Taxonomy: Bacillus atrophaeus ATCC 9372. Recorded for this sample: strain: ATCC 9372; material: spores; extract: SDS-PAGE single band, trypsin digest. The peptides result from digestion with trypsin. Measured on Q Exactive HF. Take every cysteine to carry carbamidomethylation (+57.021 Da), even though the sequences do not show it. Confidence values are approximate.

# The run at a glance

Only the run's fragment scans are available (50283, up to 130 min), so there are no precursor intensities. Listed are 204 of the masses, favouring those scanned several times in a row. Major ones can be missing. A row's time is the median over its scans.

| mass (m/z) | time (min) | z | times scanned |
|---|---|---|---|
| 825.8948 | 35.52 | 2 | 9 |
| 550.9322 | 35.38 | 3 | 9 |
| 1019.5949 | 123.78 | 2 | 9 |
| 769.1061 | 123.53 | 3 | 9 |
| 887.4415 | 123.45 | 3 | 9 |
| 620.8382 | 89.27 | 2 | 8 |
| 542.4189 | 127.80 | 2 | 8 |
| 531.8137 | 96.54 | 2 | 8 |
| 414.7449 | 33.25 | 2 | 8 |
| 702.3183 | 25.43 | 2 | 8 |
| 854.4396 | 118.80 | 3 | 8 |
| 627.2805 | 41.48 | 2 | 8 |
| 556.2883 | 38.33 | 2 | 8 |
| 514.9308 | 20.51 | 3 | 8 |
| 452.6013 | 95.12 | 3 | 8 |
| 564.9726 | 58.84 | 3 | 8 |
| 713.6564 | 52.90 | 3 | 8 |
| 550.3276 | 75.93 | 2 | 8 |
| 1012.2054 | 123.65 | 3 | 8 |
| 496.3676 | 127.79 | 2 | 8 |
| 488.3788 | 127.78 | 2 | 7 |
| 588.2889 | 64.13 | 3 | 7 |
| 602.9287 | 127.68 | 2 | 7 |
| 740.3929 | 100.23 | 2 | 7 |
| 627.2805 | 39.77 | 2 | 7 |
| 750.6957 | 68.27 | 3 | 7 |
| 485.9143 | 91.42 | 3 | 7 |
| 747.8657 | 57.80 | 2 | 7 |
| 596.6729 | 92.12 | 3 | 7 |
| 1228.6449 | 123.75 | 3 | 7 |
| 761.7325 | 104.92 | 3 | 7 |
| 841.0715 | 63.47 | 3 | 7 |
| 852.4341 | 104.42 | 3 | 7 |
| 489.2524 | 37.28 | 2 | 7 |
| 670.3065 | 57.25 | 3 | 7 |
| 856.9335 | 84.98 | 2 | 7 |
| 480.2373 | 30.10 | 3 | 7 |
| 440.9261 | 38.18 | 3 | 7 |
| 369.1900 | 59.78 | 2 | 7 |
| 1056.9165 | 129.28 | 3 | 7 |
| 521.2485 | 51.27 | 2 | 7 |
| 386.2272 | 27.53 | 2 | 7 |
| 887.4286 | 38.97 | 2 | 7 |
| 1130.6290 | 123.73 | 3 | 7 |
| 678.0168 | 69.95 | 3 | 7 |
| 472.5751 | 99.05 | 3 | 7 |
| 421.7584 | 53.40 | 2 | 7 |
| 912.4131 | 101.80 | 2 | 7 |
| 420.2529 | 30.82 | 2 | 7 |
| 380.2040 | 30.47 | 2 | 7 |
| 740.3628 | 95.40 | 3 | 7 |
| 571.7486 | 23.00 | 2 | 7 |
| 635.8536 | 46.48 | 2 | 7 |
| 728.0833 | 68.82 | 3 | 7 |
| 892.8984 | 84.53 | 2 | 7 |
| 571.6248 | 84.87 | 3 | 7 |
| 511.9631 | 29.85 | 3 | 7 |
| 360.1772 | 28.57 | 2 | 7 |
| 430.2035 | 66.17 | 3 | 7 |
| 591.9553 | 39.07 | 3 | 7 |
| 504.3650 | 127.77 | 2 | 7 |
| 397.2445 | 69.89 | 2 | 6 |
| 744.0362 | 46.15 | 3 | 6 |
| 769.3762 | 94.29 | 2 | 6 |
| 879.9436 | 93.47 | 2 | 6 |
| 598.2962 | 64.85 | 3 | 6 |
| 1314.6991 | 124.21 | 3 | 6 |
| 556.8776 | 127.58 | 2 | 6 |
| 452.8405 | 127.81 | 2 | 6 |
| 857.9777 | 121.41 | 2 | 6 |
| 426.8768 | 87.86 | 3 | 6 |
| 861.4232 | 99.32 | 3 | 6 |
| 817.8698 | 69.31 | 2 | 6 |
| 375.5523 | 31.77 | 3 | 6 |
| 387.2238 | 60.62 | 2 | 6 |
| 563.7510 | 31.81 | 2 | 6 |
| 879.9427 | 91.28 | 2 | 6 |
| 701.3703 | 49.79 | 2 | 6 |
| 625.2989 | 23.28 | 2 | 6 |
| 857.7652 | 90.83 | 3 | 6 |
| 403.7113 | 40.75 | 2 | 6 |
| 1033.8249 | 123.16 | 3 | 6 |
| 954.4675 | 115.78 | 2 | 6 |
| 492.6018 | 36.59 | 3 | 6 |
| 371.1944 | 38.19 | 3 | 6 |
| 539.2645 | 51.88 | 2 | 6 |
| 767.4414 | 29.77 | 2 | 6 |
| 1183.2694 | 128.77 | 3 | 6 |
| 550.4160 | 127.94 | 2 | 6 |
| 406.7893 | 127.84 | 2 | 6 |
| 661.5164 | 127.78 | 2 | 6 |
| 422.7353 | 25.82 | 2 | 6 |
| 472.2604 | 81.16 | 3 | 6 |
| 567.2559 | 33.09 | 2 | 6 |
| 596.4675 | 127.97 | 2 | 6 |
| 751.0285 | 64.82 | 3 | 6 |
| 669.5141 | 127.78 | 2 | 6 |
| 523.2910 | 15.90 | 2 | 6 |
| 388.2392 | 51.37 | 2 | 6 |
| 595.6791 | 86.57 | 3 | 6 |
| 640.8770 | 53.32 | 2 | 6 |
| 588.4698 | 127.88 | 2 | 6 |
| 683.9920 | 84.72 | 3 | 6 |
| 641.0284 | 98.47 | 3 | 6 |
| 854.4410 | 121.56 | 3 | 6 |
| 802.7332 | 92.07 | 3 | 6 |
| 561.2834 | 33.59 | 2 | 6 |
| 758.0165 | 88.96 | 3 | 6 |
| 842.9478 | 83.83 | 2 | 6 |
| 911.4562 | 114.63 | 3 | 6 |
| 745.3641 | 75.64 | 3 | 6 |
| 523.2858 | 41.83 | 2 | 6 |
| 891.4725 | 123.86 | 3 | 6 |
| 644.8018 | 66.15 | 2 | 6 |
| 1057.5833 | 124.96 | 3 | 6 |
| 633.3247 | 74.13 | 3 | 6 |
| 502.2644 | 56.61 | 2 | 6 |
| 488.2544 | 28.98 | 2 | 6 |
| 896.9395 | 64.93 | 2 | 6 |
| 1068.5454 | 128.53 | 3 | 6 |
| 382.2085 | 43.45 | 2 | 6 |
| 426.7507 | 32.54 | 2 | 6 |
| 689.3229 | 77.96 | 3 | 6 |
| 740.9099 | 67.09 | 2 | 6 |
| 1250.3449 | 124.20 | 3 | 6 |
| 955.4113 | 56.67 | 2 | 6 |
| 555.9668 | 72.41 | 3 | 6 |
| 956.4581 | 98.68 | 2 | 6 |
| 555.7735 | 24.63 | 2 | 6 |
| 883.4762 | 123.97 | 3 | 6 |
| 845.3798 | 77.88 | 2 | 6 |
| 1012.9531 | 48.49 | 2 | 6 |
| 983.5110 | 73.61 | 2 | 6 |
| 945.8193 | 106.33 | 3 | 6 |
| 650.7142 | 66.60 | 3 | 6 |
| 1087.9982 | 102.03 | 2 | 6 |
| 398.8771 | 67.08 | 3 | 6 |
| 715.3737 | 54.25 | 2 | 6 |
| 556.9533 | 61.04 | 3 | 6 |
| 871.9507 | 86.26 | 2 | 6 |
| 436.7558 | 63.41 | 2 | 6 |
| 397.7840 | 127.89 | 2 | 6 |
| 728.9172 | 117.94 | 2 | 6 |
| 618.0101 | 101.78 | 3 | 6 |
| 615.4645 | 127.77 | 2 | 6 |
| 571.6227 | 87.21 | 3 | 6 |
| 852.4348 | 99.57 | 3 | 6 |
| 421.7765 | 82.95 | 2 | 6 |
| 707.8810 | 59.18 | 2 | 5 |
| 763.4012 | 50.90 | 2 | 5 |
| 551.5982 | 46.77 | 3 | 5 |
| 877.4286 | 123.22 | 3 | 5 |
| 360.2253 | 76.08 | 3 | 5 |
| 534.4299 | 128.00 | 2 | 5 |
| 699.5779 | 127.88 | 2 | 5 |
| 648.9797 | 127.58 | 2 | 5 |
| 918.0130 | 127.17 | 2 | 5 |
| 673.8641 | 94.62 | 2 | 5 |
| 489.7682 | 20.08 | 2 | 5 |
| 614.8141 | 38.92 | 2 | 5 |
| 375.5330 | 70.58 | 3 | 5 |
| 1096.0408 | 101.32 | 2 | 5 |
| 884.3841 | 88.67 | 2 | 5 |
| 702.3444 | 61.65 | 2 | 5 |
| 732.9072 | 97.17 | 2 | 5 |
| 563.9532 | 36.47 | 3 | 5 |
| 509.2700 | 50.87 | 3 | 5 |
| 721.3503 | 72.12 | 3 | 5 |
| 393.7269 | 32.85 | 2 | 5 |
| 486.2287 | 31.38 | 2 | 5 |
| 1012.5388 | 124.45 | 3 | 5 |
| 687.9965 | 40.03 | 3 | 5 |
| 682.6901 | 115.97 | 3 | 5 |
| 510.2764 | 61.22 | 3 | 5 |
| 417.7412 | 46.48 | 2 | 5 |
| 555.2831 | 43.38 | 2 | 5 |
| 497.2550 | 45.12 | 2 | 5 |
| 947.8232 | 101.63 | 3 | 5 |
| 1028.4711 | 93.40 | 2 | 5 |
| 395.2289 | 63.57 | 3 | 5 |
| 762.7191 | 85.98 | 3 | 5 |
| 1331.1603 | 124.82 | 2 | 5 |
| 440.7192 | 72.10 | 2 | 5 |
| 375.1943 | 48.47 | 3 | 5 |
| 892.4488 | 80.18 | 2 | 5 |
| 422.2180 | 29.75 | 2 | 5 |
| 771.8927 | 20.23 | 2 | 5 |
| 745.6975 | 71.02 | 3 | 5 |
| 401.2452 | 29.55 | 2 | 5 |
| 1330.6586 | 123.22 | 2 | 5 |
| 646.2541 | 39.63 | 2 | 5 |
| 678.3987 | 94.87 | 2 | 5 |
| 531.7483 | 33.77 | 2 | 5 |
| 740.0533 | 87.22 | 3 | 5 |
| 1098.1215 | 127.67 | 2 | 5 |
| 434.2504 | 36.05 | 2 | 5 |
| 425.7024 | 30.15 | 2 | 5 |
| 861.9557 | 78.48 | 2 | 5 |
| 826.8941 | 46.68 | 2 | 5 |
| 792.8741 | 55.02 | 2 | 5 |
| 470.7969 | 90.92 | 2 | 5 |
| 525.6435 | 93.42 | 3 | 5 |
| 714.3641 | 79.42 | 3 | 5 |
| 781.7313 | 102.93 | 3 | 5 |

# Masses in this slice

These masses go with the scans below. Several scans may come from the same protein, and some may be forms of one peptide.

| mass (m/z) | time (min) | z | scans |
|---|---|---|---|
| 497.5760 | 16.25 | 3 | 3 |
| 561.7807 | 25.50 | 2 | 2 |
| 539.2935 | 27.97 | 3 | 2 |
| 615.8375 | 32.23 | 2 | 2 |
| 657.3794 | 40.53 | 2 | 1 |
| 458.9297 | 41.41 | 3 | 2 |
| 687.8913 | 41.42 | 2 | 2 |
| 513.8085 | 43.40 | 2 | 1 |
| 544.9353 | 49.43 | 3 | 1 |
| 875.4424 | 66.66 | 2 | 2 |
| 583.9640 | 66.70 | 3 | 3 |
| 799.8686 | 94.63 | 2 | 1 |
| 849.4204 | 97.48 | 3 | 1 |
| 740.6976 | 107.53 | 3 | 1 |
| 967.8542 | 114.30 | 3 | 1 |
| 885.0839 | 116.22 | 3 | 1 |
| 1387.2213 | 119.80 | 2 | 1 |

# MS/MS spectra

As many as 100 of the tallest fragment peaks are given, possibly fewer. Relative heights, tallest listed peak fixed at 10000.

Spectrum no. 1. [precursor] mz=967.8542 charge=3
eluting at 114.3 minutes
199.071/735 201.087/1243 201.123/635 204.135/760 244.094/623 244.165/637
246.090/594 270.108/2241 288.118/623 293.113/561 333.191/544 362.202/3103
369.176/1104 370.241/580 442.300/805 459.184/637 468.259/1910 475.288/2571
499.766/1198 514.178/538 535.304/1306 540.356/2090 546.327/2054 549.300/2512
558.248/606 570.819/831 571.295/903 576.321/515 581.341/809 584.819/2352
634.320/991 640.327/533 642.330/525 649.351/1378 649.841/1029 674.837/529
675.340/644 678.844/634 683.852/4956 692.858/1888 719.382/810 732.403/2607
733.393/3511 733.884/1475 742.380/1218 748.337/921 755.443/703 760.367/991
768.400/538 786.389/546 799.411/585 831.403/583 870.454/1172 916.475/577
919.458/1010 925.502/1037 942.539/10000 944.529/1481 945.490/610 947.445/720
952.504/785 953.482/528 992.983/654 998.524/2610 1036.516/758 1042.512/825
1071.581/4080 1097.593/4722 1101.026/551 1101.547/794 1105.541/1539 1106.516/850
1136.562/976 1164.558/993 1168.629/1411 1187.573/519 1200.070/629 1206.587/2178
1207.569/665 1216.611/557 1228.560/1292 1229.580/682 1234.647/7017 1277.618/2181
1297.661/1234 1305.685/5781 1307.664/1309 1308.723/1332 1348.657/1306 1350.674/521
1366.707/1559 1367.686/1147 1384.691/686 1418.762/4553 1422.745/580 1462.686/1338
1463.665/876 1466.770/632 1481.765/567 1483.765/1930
Fragment matches:
201.087: internal AE
201.123: internal LS
204.135: y2+
244.094: internal QD
270.108: internal AES-H2O
288.118: internal AES
293.113: internal YE
362.202: y4+
370.241: b4+
459.184: internal SQDQ
468.259: internal PIWA
475.288: y5+
499.766: b10++
540.356: b6+
546.327: y6+
549.300: b11++
581.341: internal PIWAI
584.819: b12++
640.327: b13-H2O++
649.351: b13++
683.852: b14-H2O++
692.858: b14++
732.403: y7+
733.393: b15-H2O++
733.884: b15-NH3++
742.380: b15++
755.443: b8+
870.454: b9+
925.502: y9-NH3+
942.539: y9+
952.504: y18++
998.524: b10+
1071.581: y10+
1097.593: b11+
1168.629: b12+
1234.647: y11+
1297.661: b13+
1305.685: y12+
1366.707: b14-H2O+
1367.686: b14-NH3+
1384.691: b14+
1418.762: y13+
1466.770: b15-NH3+
1483.765: b15+
Best candidate: KGLAGLSQDQVAESVIAYEPIWAIGTGK
Probability: 0.99
From: Triosephosphate isomerase (tpiA, A0ABM5M187)
Another precursor seems to contribute: IGVGFNAATGEWVNMIEK (2+), giving y5+ 634.320, y10+ 1206.587, y11+ 1277.618, y12+ 1348.657

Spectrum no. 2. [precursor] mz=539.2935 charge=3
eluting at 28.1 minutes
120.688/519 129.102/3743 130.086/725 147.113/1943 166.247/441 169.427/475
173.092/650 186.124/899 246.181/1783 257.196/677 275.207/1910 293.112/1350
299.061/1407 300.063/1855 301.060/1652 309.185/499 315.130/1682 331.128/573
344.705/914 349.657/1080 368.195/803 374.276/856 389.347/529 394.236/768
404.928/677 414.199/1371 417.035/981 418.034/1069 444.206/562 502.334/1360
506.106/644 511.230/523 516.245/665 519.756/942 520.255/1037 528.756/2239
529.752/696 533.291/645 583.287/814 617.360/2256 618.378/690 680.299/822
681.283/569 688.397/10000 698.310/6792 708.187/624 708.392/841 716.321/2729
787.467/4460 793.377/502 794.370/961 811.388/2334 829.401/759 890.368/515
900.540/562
Fragment matches:
129.102: y1-H2O+
130.086: y1-NH3+
147.113: y1+
173.092: a2+
186.124: internal GK
257.196: y2-H2O+
275.207: y2+
309.185: y5++
315.130: internal ADQ
344.705: y6++
349.657: b7-H2O++
368.195: b4-H2O+
374.276: y3+
394.236: y7++
414.199: internal VADQ
444.206: internal TNDL
502.334: y4+
533.291: prec-H2O+++
583.287: b6-H2O+
617.360: y5+
688.397: y6+
698.310: b7-H2O+
708.392: y13++
716.321: b7+
787.467: y7+
811.388: b8-H2O+
829.401: b8+
900.540: y8+
Best candidate: EAGKTNDLVADQVKK
Probability: 0.99
From: Triosephosphate isomerase (tpiA, A0ABM5M187)

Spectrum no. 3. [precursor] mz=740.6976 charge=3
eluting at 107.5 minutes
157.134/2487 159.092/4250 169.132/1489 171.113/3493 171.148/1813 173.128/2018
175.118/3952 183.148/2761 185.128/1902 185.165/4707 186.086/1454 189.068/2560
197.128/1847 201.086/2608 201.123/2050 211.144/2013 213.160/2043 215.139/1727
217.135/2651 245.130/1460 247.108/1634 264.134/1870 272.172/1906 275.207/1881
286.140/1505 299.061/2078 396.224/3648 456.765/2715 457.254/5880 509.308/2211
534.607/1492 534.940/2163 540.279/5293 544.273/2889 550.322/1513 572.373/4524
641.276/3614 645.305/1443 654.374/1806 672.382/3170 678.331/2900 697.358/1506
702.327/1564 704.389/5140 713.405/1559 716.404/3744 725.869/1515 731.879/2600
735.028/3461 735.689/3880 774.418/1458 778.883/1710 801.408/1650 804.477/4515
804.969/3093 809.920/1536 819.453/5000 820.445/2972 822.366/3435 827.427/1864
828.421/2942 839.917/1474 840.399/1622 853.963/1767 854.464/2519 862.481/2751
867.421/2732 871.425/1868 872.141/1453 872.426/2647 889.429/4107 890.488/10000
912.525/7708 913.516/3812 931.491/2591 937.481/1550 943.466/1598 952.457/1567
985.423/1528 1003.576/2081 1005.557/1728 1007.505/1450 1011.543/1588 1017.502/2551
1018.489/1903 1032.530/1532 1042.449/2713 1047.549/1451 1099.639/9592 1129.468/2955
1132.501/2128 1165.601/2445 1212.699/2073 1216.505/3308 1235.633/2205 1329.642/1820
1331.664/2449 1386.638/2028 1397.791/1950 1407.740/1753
Fragment matches:
201.123: b3++
264.134: y4-NH3++
544.273: y4+
654.374: b6-H2O+
672.382: b6+
819.453: b7+
822.366: y6+
890.488: b8+
985.423: y7+
1003.576: b9+
1042.449: y8+
1129.468: y9+
1216.505: y10+
Best candidate: RIMLGTFALSSGYYDAYYK selected as M+1
Probability: 0.99
From: Glutamyl-tRNA(Gln) amidotransferase subunit A (gatA, A0ABM5LTF3)

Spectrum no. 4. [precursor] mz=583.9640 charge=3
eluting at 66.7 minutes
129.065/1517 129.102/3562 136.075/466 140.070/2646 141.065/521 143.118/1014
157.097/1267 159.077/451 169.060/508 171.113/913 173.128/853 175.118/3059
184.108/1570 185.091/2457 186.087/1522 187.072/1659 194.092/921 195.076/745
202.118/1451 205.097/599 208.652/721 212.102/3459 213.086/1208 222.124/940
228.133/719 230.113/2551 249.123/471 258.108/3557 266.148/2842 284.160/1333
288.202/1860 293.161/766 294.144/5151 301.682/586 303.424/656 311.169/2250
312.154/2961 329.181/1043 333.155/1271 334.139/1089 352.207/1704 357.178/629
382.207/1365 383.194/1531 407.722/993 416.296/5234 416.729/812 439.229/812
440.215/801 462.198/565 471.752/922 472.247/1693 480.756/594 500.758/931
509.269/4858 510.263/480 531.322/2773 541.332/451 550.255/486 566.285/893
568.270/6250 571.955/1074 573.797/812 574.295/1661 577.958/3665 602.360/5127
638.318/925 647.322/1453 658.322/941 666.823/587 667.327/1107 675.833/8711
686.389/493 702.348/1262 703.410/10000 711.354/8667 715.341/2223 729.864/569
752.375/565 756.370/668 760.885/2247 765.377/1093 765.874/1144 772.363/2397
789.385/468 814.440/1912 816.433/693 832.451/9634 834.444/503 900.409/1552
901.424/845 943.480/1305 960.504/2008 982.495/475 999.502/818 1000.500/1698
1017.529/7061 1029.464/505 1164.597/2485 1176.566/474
Fragment matches:
129.065: internal AG
143.118: internal VA-CO
159.077: internal GE-CO
169.060: internal GE-H2O
171.113: internal VA
175.118: y1+
186.087: internal GQ
187.072: internal GE
202.118: a2+
205.097: internal FG
208.652: y3++
212.102: b2-H2O+
213.086: b2-NH3+
228.133: internal VAG
230.113: b2+
258.108: internal QE
288.202: y2+
301.682: y5++
311.169: b3-H2O+
312.154: b3-NH3+
329.181: b3+
333.155: internal FGQ
334.139: internal GEF
352.207: y6++
357.178: internal VAGE
382.207: b4-H2O+
383.194: b4-NH3+
407.722: y7-H2O++
416.296: y3+
416.729: y7++
439.229: b5-H2O+
440.215: b5-NH3+
462.198: internal EFGQ
471.752: y8-H2O++
472.247: y8-NH3++
480.756: y8++
500.758: y9-NH3++
509.269: y9++
531.322: y4+
568.270: b6-H2O+
573.797: y10-H2O++
577.958: prec-H2O+++
602.360: y5+
638.318: y11-H2O++
647.322: y11++
666.823: y12-H2O++
667.327: y12-NH3++
675.833: y12++
702.348: y13-H2O++
703.410: y6+
711.354: y13++
715.341: b7-H2O+
752.375: y14-NH3++
760.885: y14++
772.363: b8-H2O+
814.440: y7-H2O+
832.451: y7+
943.480: y8-NH3+
960.504: y8+
1000.500: y9-NH3+
1017.529: y9+
1029.464: b10-H2O+
1164.597: y10+
Best candidate: QTVAGEFGQETADKLR
Probability: 0.99
From: Triosephosphate isomerase (tpiA, A0ABM5M187)

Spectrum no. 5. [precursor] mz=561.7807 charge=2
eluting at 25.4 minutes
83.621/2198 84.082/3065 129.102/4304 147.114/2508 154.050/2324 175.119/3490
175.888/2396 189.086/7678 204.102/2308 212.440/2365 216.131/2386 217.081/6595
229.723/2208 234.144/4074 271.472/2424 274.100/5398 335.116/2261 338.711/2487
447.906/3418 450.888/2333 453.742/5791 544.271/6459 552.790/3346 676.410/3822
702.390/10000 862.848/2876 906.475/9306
Fragment matches:
84.082: imm K-NH3
175.119: y1+
189.086: a2+
217.081: b2+
274.100: b3+
453.742: y8++
702.390: y6+
906.475: y8+
Best candidate: SEGFGNEVKR
Probability: 0.90
From: Glutamyl-tRNA(Gln) amidotransferase subunit A (gatA, A0ABM5LTF3)

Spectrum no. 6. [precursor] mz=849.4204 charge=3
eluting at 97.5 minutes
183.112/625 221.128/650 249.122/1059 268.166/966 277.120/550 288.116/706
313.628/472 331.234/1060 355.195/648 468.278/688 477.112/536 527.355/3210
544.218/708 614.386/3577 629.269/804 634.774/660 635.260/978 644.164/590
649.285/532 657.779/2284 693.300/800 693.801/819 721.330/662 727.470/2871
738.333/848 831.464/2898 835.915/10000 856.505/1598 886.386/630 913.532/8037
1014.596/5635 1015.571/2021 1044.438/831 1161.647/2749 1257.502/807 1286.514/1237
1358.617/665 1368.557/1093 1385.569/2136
Fragment matches:
221.128: internal FT-CO
249.122: internal FT
268.166: internal PVA
277.120: internal FE
288.116: internal TGE
331.234: y3+
355.195: internal SPVA
527.355: y5+
614.386: y6+
629.269: b11++
657.779: b12++
693.300: b13++
693.801: b13++ isotope
727.470: y7+
738.333: b7+
856.505: y8+
913.532: y9+
1161.647: y11+
1368.557: b13-NH3+
Best candidate: VGAQNMHFEENGAFTGEISPVALK
Probability: 0.90
From: Triosephosphate isomerase (tpiA, A0ABM5M187)

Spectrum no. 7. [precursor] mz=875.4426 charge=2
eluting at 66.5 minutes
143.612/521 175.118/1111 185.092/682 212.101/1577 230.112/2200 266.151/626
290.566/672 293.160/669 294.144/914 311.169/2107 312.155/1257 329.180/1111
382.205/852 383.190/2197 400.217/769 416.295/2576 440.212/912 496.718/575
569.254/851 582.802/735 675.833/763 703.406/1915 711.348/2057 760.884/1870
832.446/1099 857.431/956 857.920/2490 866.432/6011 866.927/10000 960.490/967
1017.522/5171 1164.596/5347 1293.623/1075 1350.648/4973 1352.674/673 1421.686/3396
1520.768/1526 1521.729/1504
The same neutral mass as scan 4, at another charge and at about the same time. The peaks in common include that scan's y3+, y6+, y7+, y9+, y10+, y12++, y13++ and y14++.
Fragment matches:
175.118: y1+
212.101: b2-H2O+
230.112: b2+
311.169: b3-H2O+
312.155: b3-NH3+
329.180: b3+
382.205: b4-H2O+
383.190: b4-NH3+
400.217: b4+
416.295: y3+
440.212: b5-NH3+
569.254: b6-NH3+
582.802: y10++
675.833: y12++
703.406: y6+
711.348: y13++
760.884: y14++
832.446: y7+
866.432: prec-H2O++
866.927: prec-NH3++
1017.522: y9+
1164.596: y10+
1293.623: y11+
1350.648: y12+
1421.686: y13+
1520.768: y14+
Best candidate: QTVAGEFGQETADKLR
Probability: 0.99
From: Triosephosphate isomerase (tpiA, A0ABM5M187)

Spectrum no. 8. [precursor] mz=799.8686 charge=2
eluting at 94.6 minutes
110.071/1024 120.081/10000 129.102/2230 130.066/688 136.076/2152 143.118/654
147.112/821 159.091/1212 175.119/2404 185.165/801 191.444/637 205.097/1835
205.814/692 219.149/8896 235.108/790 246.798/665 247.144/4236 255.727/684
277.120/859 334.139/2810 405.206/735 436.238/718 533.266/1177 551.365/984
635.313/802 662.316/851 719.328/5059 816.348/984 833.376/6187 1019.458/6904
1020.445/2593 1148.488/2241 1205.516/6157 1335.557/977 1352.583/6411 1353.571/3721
Fragment matches:
120.081: imm F
159.091: imm W
175.119: y1+
205.097: internal FG
219.149: a2+
247.144: b2+
334.139: internal FGE
405.206: y3+
533.266: y4+
662.316: y5+
719.328: y6+
816.348: y7-NH3+
833.376: y7+
1019.458: y8+
1148.488: y9+
1205.516: y10+
1335.557: y11-NH3+
1352.583: y11+
Best candidate: FVFGEWNGEQTER
Probability: 0.99
From: 2-dehydropantoate 2-reductase (BATR1942_04985, A0ABN3Z831)

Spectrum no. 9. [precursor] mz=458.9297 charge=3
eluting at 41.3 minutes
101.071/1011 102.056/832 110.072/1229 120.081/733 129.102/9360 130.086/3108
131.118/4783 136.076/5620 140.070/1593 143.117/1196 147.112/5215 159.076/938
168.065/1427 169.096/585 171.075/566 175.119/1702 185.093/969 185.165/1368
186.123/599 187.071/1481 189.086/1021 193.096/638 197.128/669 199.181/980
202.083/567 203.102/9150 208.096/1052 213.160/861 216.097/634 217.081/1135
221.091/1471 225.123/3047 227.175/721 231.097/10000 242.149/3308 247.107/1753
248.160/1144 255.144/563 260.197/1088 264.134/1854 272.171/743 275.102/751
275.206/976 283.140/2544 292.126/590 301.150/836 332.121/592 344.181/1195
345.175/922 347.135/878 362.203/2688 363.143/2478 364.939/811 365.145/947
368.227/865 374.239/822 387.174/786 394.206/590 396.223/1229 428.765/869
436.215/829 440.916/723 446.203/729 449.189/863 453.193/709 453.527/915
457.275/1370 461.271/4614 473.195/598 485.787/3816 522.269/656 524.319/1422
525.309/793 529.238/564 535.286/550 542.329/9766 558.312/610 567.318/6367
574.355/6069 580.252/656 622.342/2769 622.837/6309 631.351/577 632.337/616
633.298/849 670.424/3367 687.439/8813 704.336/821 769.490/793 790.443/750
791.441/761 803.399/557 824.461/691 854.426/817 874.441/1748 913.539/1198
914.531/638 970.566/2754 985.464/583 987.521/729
Fragment matches:
101.071: imm Q
129.102: y1-H2O+
130.086: y1-NH3+
136.076: imm Y
147.112: y1+
202.083: internal GGS
225.123: b2-NH3+
242.149: b2+
260.197: y2+
283.140: internal PAN
301.150: internal GGSV
365.145: internal YGGS
374.239: y3+
396.223: internal PANI
428.765: y8++
457.275: y9++
485.787: y10++
542.329: y5+
558.312: y11-H2O++
567.318: y11++
622.342: y12-H2O++
622.837: y12-NH3++
631.351: y12++
670.424: y6+
769.490: y7+
913.539: y9+
970.566: y10+
Best candidate: IQYGGSVKPANIK
Probability: 0.99
From: Triosephosphate isomerase (tpiA, A0ABM5M187)

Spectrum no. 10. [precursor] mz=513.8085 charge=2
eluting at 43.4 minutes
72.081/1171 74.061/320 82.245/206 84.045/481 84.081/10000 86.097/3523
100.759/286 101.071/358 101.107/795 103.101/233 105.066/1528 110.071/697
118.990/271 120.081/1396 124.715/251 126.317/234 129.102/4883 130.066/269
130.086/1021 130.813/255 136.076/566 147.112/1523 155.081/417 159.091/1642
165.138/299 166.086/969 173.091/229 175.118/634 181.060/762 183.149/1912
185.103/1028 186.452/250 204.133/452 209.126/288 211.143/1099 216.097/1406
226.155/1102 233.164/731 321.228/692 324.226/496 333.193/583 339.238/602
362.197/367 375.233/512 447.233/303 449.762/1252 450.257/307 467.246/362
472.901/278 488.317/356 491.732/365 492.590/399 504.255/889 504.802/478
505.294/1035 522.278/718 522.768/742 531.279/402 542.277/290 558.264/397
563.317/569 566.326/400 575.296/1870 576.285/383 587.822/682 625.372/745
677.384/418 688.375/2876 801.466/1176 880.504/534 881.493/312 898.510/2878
Fragment matches:
84.081: imm K-NH3
86.097: imm L/I
101.107: a1+
129.102: y1-H2O+
130.086: y1-NH3+
147.112: y1+
159.091: imm W
209.126: b2-NH3+
226.155: b2+
321.228: b3-H2O+
324.226: internal PII
333.193: y2+
339.238: b3+
447.233: y3+
449.762: y8++
504.255: y4+
504.802: prec-H2O++
505.294: prec-NH3++
558.264: y5-NH3+
566.326: internal PIIAGN
575.296: y5+
688.375: y6+
801.466: y7+
880.504: b8+
881.493: y8-NH3+
898.510: y8+
Best candidate: KPIIAGNWK
Probability: 0.99
From: Triosephosphate isomerase (tpiA, A0ABM5M187)

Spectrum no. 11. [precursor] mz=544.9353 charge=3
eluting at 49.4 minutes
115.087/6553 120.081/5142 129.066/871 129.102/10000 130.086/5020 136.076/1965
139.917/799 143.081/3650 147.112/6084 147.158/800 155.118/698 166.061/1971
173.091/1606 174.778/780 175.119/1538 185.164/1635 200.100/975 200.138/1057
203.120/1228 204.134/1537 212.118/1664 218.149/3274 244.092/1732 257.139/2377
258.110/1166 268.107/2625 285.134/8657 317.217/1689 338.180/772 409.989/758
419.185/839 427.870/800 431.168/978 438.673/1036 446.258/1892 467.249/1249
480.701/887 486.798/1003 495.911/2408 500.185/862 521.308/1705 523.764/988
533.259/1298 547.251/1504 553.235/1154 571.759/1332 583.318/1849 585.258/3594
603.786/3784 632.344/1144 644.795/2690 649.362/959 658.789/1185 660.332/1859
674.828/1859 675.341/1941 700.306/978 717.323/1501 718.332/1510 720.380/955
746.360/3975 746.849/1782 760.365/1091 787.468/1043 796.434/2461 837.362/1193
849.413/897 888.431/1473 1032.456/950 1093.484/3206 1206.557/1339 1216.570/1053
Fragment matches:
120.081: imm F
129.102: y1-H2O+
130.086: y1-NH3+
147.112: y1+
200.138: y2-H2O+
218.149: y2+
257.139: a2+
285.134: b2+
317.217: y3+
419.185: b7++
467.249: y8++
495.911: y13+++
521.308: y5+
585.258: b10++
632.344: y6-NH3+
649.362: y6+
658.789: b11++
674.828: y12++
700.306: b6+
796.434: y7+
837.362: b7+
Best candidate: FHNETAHFQGFVAK
Probability: 0.99
From: ABM domain-containing protein (BATR1942_20645, A0ABM5M4A9)
Another precursor seems to contribute: AAGDLLDEEHHGLEK (3+), giving b2+ 143.081, b3+ 200.100, y4+ 446.258, y5+ 583.318, y6+ 720.380, y7+ 849.413, y9+ 1093.484

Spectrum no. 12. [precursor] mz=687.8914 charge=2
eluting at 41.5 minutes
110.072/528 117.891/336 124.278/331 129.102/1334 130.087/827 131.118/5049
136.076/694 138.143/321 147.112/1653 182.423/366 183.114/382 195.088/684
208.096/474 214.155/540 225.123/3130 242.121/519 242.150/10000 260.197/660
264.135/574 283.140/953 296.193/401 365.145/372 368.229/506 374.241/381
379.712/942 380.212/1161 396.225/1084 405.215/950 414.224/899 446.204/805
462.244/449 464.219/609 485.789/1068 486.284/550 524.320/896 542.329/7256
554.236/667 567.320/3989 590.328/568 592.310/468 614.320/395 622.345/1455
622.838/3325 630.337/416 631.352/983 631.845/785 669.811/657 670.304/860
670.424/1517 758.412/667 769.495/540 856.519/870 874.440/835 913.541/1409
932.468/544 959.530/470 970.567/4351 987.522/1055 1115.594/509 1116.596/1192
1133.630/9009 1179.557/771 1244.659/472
The same neutral mass as scan 9, in a different charge state and at about the same time. The peaks in common include scan 9's y5+, y6+, y7+, y9+, y10+, y10++, y11++ and y12++.
Fragment matches:
129.102: y1-H2O+
130.087: y1-NH3+
136.076: imm Y
147.112: y1+
214.155: a2+
225.123: b2-NH3+
242.150: b2+
260.197: y2+
283.140: internal PAN
365.145: internal YGGS
374.241: y3+
396.225: internal PANI
405.215: b3+
462.244: b4+
485.789: y10++
542.329: y5+
567.320: y11++
622.345: y12-H2O++
622.838: y12-NH3++
631.352: y12++
670.424: y6+
769.495: y7+
856.519: y8+
913.541: y9+
970.567: y10+
1115.594: b11+
1116.596: y11-NH3+
1133.630: y11+
1244.659: y12-NH3+
Best candidate: IQYGGSVKPANIK
Probability: 0.99
From: Triosephosphate isomerase (tpiA, A0ABM5M187)

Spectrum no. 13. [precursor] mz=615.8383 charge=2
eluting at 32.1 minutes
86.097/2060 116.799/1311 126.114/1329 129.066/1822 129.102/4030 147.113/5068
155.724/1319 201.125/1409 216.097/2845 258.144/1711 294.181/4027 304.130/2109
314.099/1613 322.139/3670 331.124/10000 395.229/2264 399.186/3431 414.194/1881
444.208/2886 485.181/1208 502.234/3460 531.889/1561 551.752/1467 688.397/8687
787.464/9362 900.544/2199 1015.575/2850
Against scan 2, the neutral mass is about 385.20 Da lighter. Recurring here: that scan's y1+, y6+, y7+ and y8+. Moved by the same mass: that scan's b7+ to 331.124 (b3+ here), b8+ to 444.208 (b4+ here).
Fragment matches:
86.097: imm L/I
129.102: y1-H2O+
147.113: y1+
216.097: b2+
314.099: b3-NH3+
331.124: b3+
414.194: internal VADQ
444.208: b4+
688.397: y6+
787.464: y7+
900.544: y8+
1015.575: y9+
Best candidate: TNDLVADQVKK
Probability: 0.99
From: Triosephosphate isomerase (tpiA, A0ABM5M187)

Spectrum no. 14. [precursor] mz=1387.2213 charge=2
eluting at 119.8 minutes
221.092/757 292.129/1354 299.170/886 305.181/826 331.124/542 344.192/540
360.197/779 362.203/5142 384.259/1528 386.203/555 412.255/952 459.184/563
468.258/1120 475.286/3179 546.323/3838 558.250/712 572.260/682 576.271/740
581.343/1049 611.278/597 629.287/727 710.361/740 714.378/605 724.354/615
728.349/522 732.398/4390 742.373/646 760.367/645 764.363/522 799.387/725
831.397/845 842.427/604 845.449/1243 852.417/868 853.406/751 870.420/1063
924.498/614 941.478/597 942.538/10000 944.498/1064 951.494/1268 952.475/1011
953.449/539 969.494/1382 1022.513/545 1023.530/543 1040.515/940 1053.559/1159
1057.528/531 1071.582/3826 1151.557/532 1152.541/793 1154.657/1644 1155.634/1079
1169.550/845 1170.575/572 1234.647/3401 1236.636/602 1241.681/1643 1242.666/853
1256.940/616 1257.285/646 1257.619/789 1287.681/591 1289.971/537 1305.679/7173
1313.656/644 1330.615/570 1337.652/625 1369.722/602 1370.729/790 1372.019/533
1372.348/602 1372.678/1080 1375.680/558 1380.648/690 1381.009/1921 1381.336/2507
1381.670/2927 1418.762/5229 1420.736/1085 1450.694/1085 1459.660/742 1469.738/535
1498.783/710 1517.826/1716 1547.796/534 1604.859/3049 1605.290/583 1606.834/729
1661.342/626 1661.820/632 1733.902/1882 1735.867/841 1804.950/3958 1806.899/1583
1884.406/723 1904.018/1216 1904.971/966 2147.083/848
Relative to scan 1, the neutral mass is about 128.11 Da lighter. Shared peaks include scan 1's y5+, y6+, y7+, y9+, y10+, y11+, y12+ and y13+. Moved by the same mass: scan 1's b10+ to 870.420 (b9+ here), b11+ to 969.494 (b10+ here).
Fragment matches:
299.170: b4+
305.181: y3+
331.124: internal SQD
344.192: y4-H2O+
362.203: y4+
384.259: a5+
386.203: internal GLSQ
412.255: b5+
459.184: internal SQDQ
468.258: internal PIWA
475.286: y5+
546.323: y6+
581.343: internal PIWAI
714.378: a8+
724.354: b8-H2O+
732.398: y7+
742.373: b8+
852.417: b9-H2O+
853.406: b9-NH3+
870.420: b9+
942.538: y9+
951.494: b10-H2O+
952.475: b10-NH3+
969.494: b10+
1022.513: b11-H2O+
1053.559: y10-H2O+
1071.582: y10+
1151.557: b12-H2O+
1152.541: b12-NH3+
1234.647: y11+
1287.681: y12-H2O+
1305.679: y12+
1337.652: b14-H2O+
1418.762: y13+
1517.826: y14+
1604.859: y15+
1733.902: y16+
1804.950: y17+
1904.018: y18+
2147.083: y20+
Best candidate: GLAGLSQDQVAESVIAYEPIWAIGTGK
Probability: 0.99
From: Triosephosphate isomerase (tpiA, A0ABM5M187)

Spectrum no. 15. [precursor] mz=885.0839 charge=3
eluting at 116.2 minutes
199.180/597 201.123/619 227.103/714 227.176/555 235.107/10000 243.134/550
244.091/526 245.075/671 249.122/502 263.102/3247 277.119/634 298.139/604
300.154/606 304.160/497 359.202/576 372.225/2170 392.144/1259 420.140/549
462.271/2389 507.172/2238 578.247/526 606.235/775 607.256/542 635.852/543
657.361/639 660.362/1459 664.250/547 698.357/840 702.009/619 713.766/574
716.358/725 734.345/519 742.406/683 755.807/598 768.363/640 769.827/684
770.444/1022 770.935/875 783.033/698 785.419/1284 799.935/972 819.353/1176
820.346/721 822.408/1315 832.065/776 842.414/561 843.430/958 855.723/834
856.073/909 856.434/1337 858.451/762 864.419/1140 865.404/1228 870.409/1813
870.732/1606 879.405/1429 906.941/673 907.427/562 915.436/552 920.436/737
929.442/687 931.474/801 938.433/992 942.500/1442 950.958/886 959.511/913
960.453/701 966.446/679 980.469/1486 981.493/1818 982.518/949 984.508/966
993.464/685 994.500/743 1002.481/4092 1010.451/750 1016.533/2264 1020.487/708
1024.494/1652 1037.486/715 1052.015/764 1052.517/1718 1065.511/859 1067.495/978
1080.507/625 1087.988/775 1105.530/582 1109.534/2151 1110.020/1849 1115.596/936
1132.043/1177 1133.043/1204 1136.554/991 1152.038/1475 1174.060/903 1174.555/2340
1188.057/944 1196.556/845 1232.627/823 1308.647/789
Fragment matches:
235.107: a2+
263.102: b2+
300.154: internal PTT
392.144: b3+
462.271: y4+
507.172: b4+
578.247: b9-H2O++
606.235: b5+
660.362: y6+
769.827: b12++
819.353: b13++
822.408: y15++
879.405: prec-NH3+++
942.500: y9-NH3+
950.958: y17++
959.511: y9+
1010.451: b8+
1016.533: y10+
1024.494: y18++
1065.511: y19-NH3++
1087.988: b19-NH3++
1115.596: y11+
Best candidate: DFEDVFEKYDVIVGPTTPTPAFK with a calcium ion in place of two protons (+37.947 Da) (unlocalised)
Probability: 0.90
From: Glutamyl-tRNA(Gln) amidotransferase subunit A (gatA, A0ABM5LTF3)

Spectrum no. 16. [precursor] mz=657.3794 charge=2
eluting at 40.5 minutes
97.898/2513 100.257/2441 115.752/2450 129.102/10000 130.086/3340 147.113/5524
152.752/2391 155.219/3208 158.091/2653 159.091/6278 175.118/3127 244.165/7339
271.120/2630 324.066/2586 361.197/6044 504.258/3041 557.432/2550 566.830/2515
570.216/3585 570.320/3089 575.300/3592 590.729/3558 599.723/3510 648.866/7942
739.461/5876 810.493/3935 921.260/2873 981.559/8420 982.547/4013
Compared with scan 10, this peptide measures about 287.14 Da heavier. The peaks in common include scan 10's y1+, y4+ and y5+.
Fragment matches:
129.102: y1-H2O+
130.086: y1-NH3+
147.113: y1+
159.091: imm W
271.120: b2-NH3+
504.258: y4+
575.300: y5+
648.866: prec-NH3++
739.461: b6+
810.493: b7+
981.559: b9+
Best candidate: MRKPIIAGNWK
Probability: 0.90
From: Triosephosphate isomerase (tpiA, A0ABM5M187)

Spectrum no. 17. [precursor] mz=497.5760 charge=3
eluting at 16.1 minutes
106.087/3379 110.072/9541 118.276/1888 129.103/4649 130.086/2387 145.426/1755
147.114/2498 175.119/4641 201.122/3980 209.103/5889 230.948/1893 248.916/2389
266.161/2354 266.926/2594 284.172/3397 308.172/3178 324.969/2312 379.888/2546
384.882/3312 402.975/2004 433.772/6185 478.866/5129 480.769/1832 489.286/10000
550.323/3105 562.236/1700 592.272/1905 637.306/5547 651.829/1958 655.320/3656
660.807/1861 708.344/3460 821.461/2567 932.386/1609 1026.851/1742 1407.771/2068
Fragment matches:
110.072: imm H
129.103: y1-H2O+
130.086: y1-NH3+
147.114: y1+
266.161: y2-H2O+
284.172: y2+
308.172: b3+
592.272: y10++
637.306: y5+
655.320: b6+
660.807: y11++
708.344: y6+
Best candidate: VAHAFEQATDHHK
Probability: 0.99
From: Glutamyl-tRNA(Gln) amidotransferase subunit A (gatA, A0ABM5LTF3)

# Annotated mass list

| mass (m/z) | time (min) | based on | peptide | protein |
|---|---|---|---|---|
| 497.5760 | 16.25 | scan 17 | VAHAFEQATDHHK | gatA |
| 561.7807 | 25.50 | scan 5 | SEGFGNEVKR | gatA |
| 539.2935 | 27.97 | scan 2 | EAGKTNDLVADQVKK | tpiA |
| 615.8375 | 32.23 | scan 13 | TNDLVADQVKK | tpiA |
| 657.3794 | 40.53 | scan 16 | MRKPIIAGNWK | tpiA |
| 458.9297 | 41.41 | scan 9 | IQYGGSVKPANIK | tpiA |
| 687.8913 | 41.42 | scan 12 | IQYGGSVKPANIK | tpiA |
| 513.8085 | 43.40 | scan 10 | KPIIAGNWK | tpiA |
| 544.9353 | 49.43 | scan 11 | FHNETAHFQGFVAK | ABM domain-containing protein (A0ABM5M4A9) |
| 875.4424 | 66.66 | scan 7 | QTVAGEFGQETADKLR | tpiA |
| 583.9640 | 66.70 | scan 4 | QTVAGEFGQETADKLR | tpiA |
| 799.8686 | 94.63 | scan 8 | FVFGEWNGEQTER | 2-dehydropantoate 2-reductase (A0ABN3Z831) |
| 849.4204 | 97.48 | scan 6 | VGAQNMHFEENGAFTGEISPVALK | tpiA |
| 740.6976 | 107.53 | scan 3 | RIMLGTFALSSGYYDAYYK selected as M+1 | gatA |
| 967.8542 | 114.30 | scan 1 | KGLAGLSQDQVAESVIAYEPIWAIGTGK | tpiA |
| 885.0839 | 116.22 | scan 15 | DFEDVFEKYDVIVGPTTPTPAFK and a calcium ion in place of two protons (+37.947 Da), position not fixed by the fragments | gatA |
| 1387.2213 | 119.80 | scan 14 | GLAGLSQDQVAESVIAYEPIWAIGTGK | tpiA |

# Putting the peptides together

- Scans 1, 2, 4, 6, 7, 9, 10, 12, 13, 14 and 16: 9 peptides of Triosephosphate isomerase (tpiA, A0ABM5M187). These scans cover residues 1-11, 61-84, 135-176 and 192-220 of its 253 residues.
- Scans 3, 5, 15 and 17: 4 peptides of Glutamyl-tRNA(Gln) amidotransferase subunit A (gatA, A0ABM5LTF3). These scans cover residues 348-376, 388-410 and 468-480 of its 485 residues.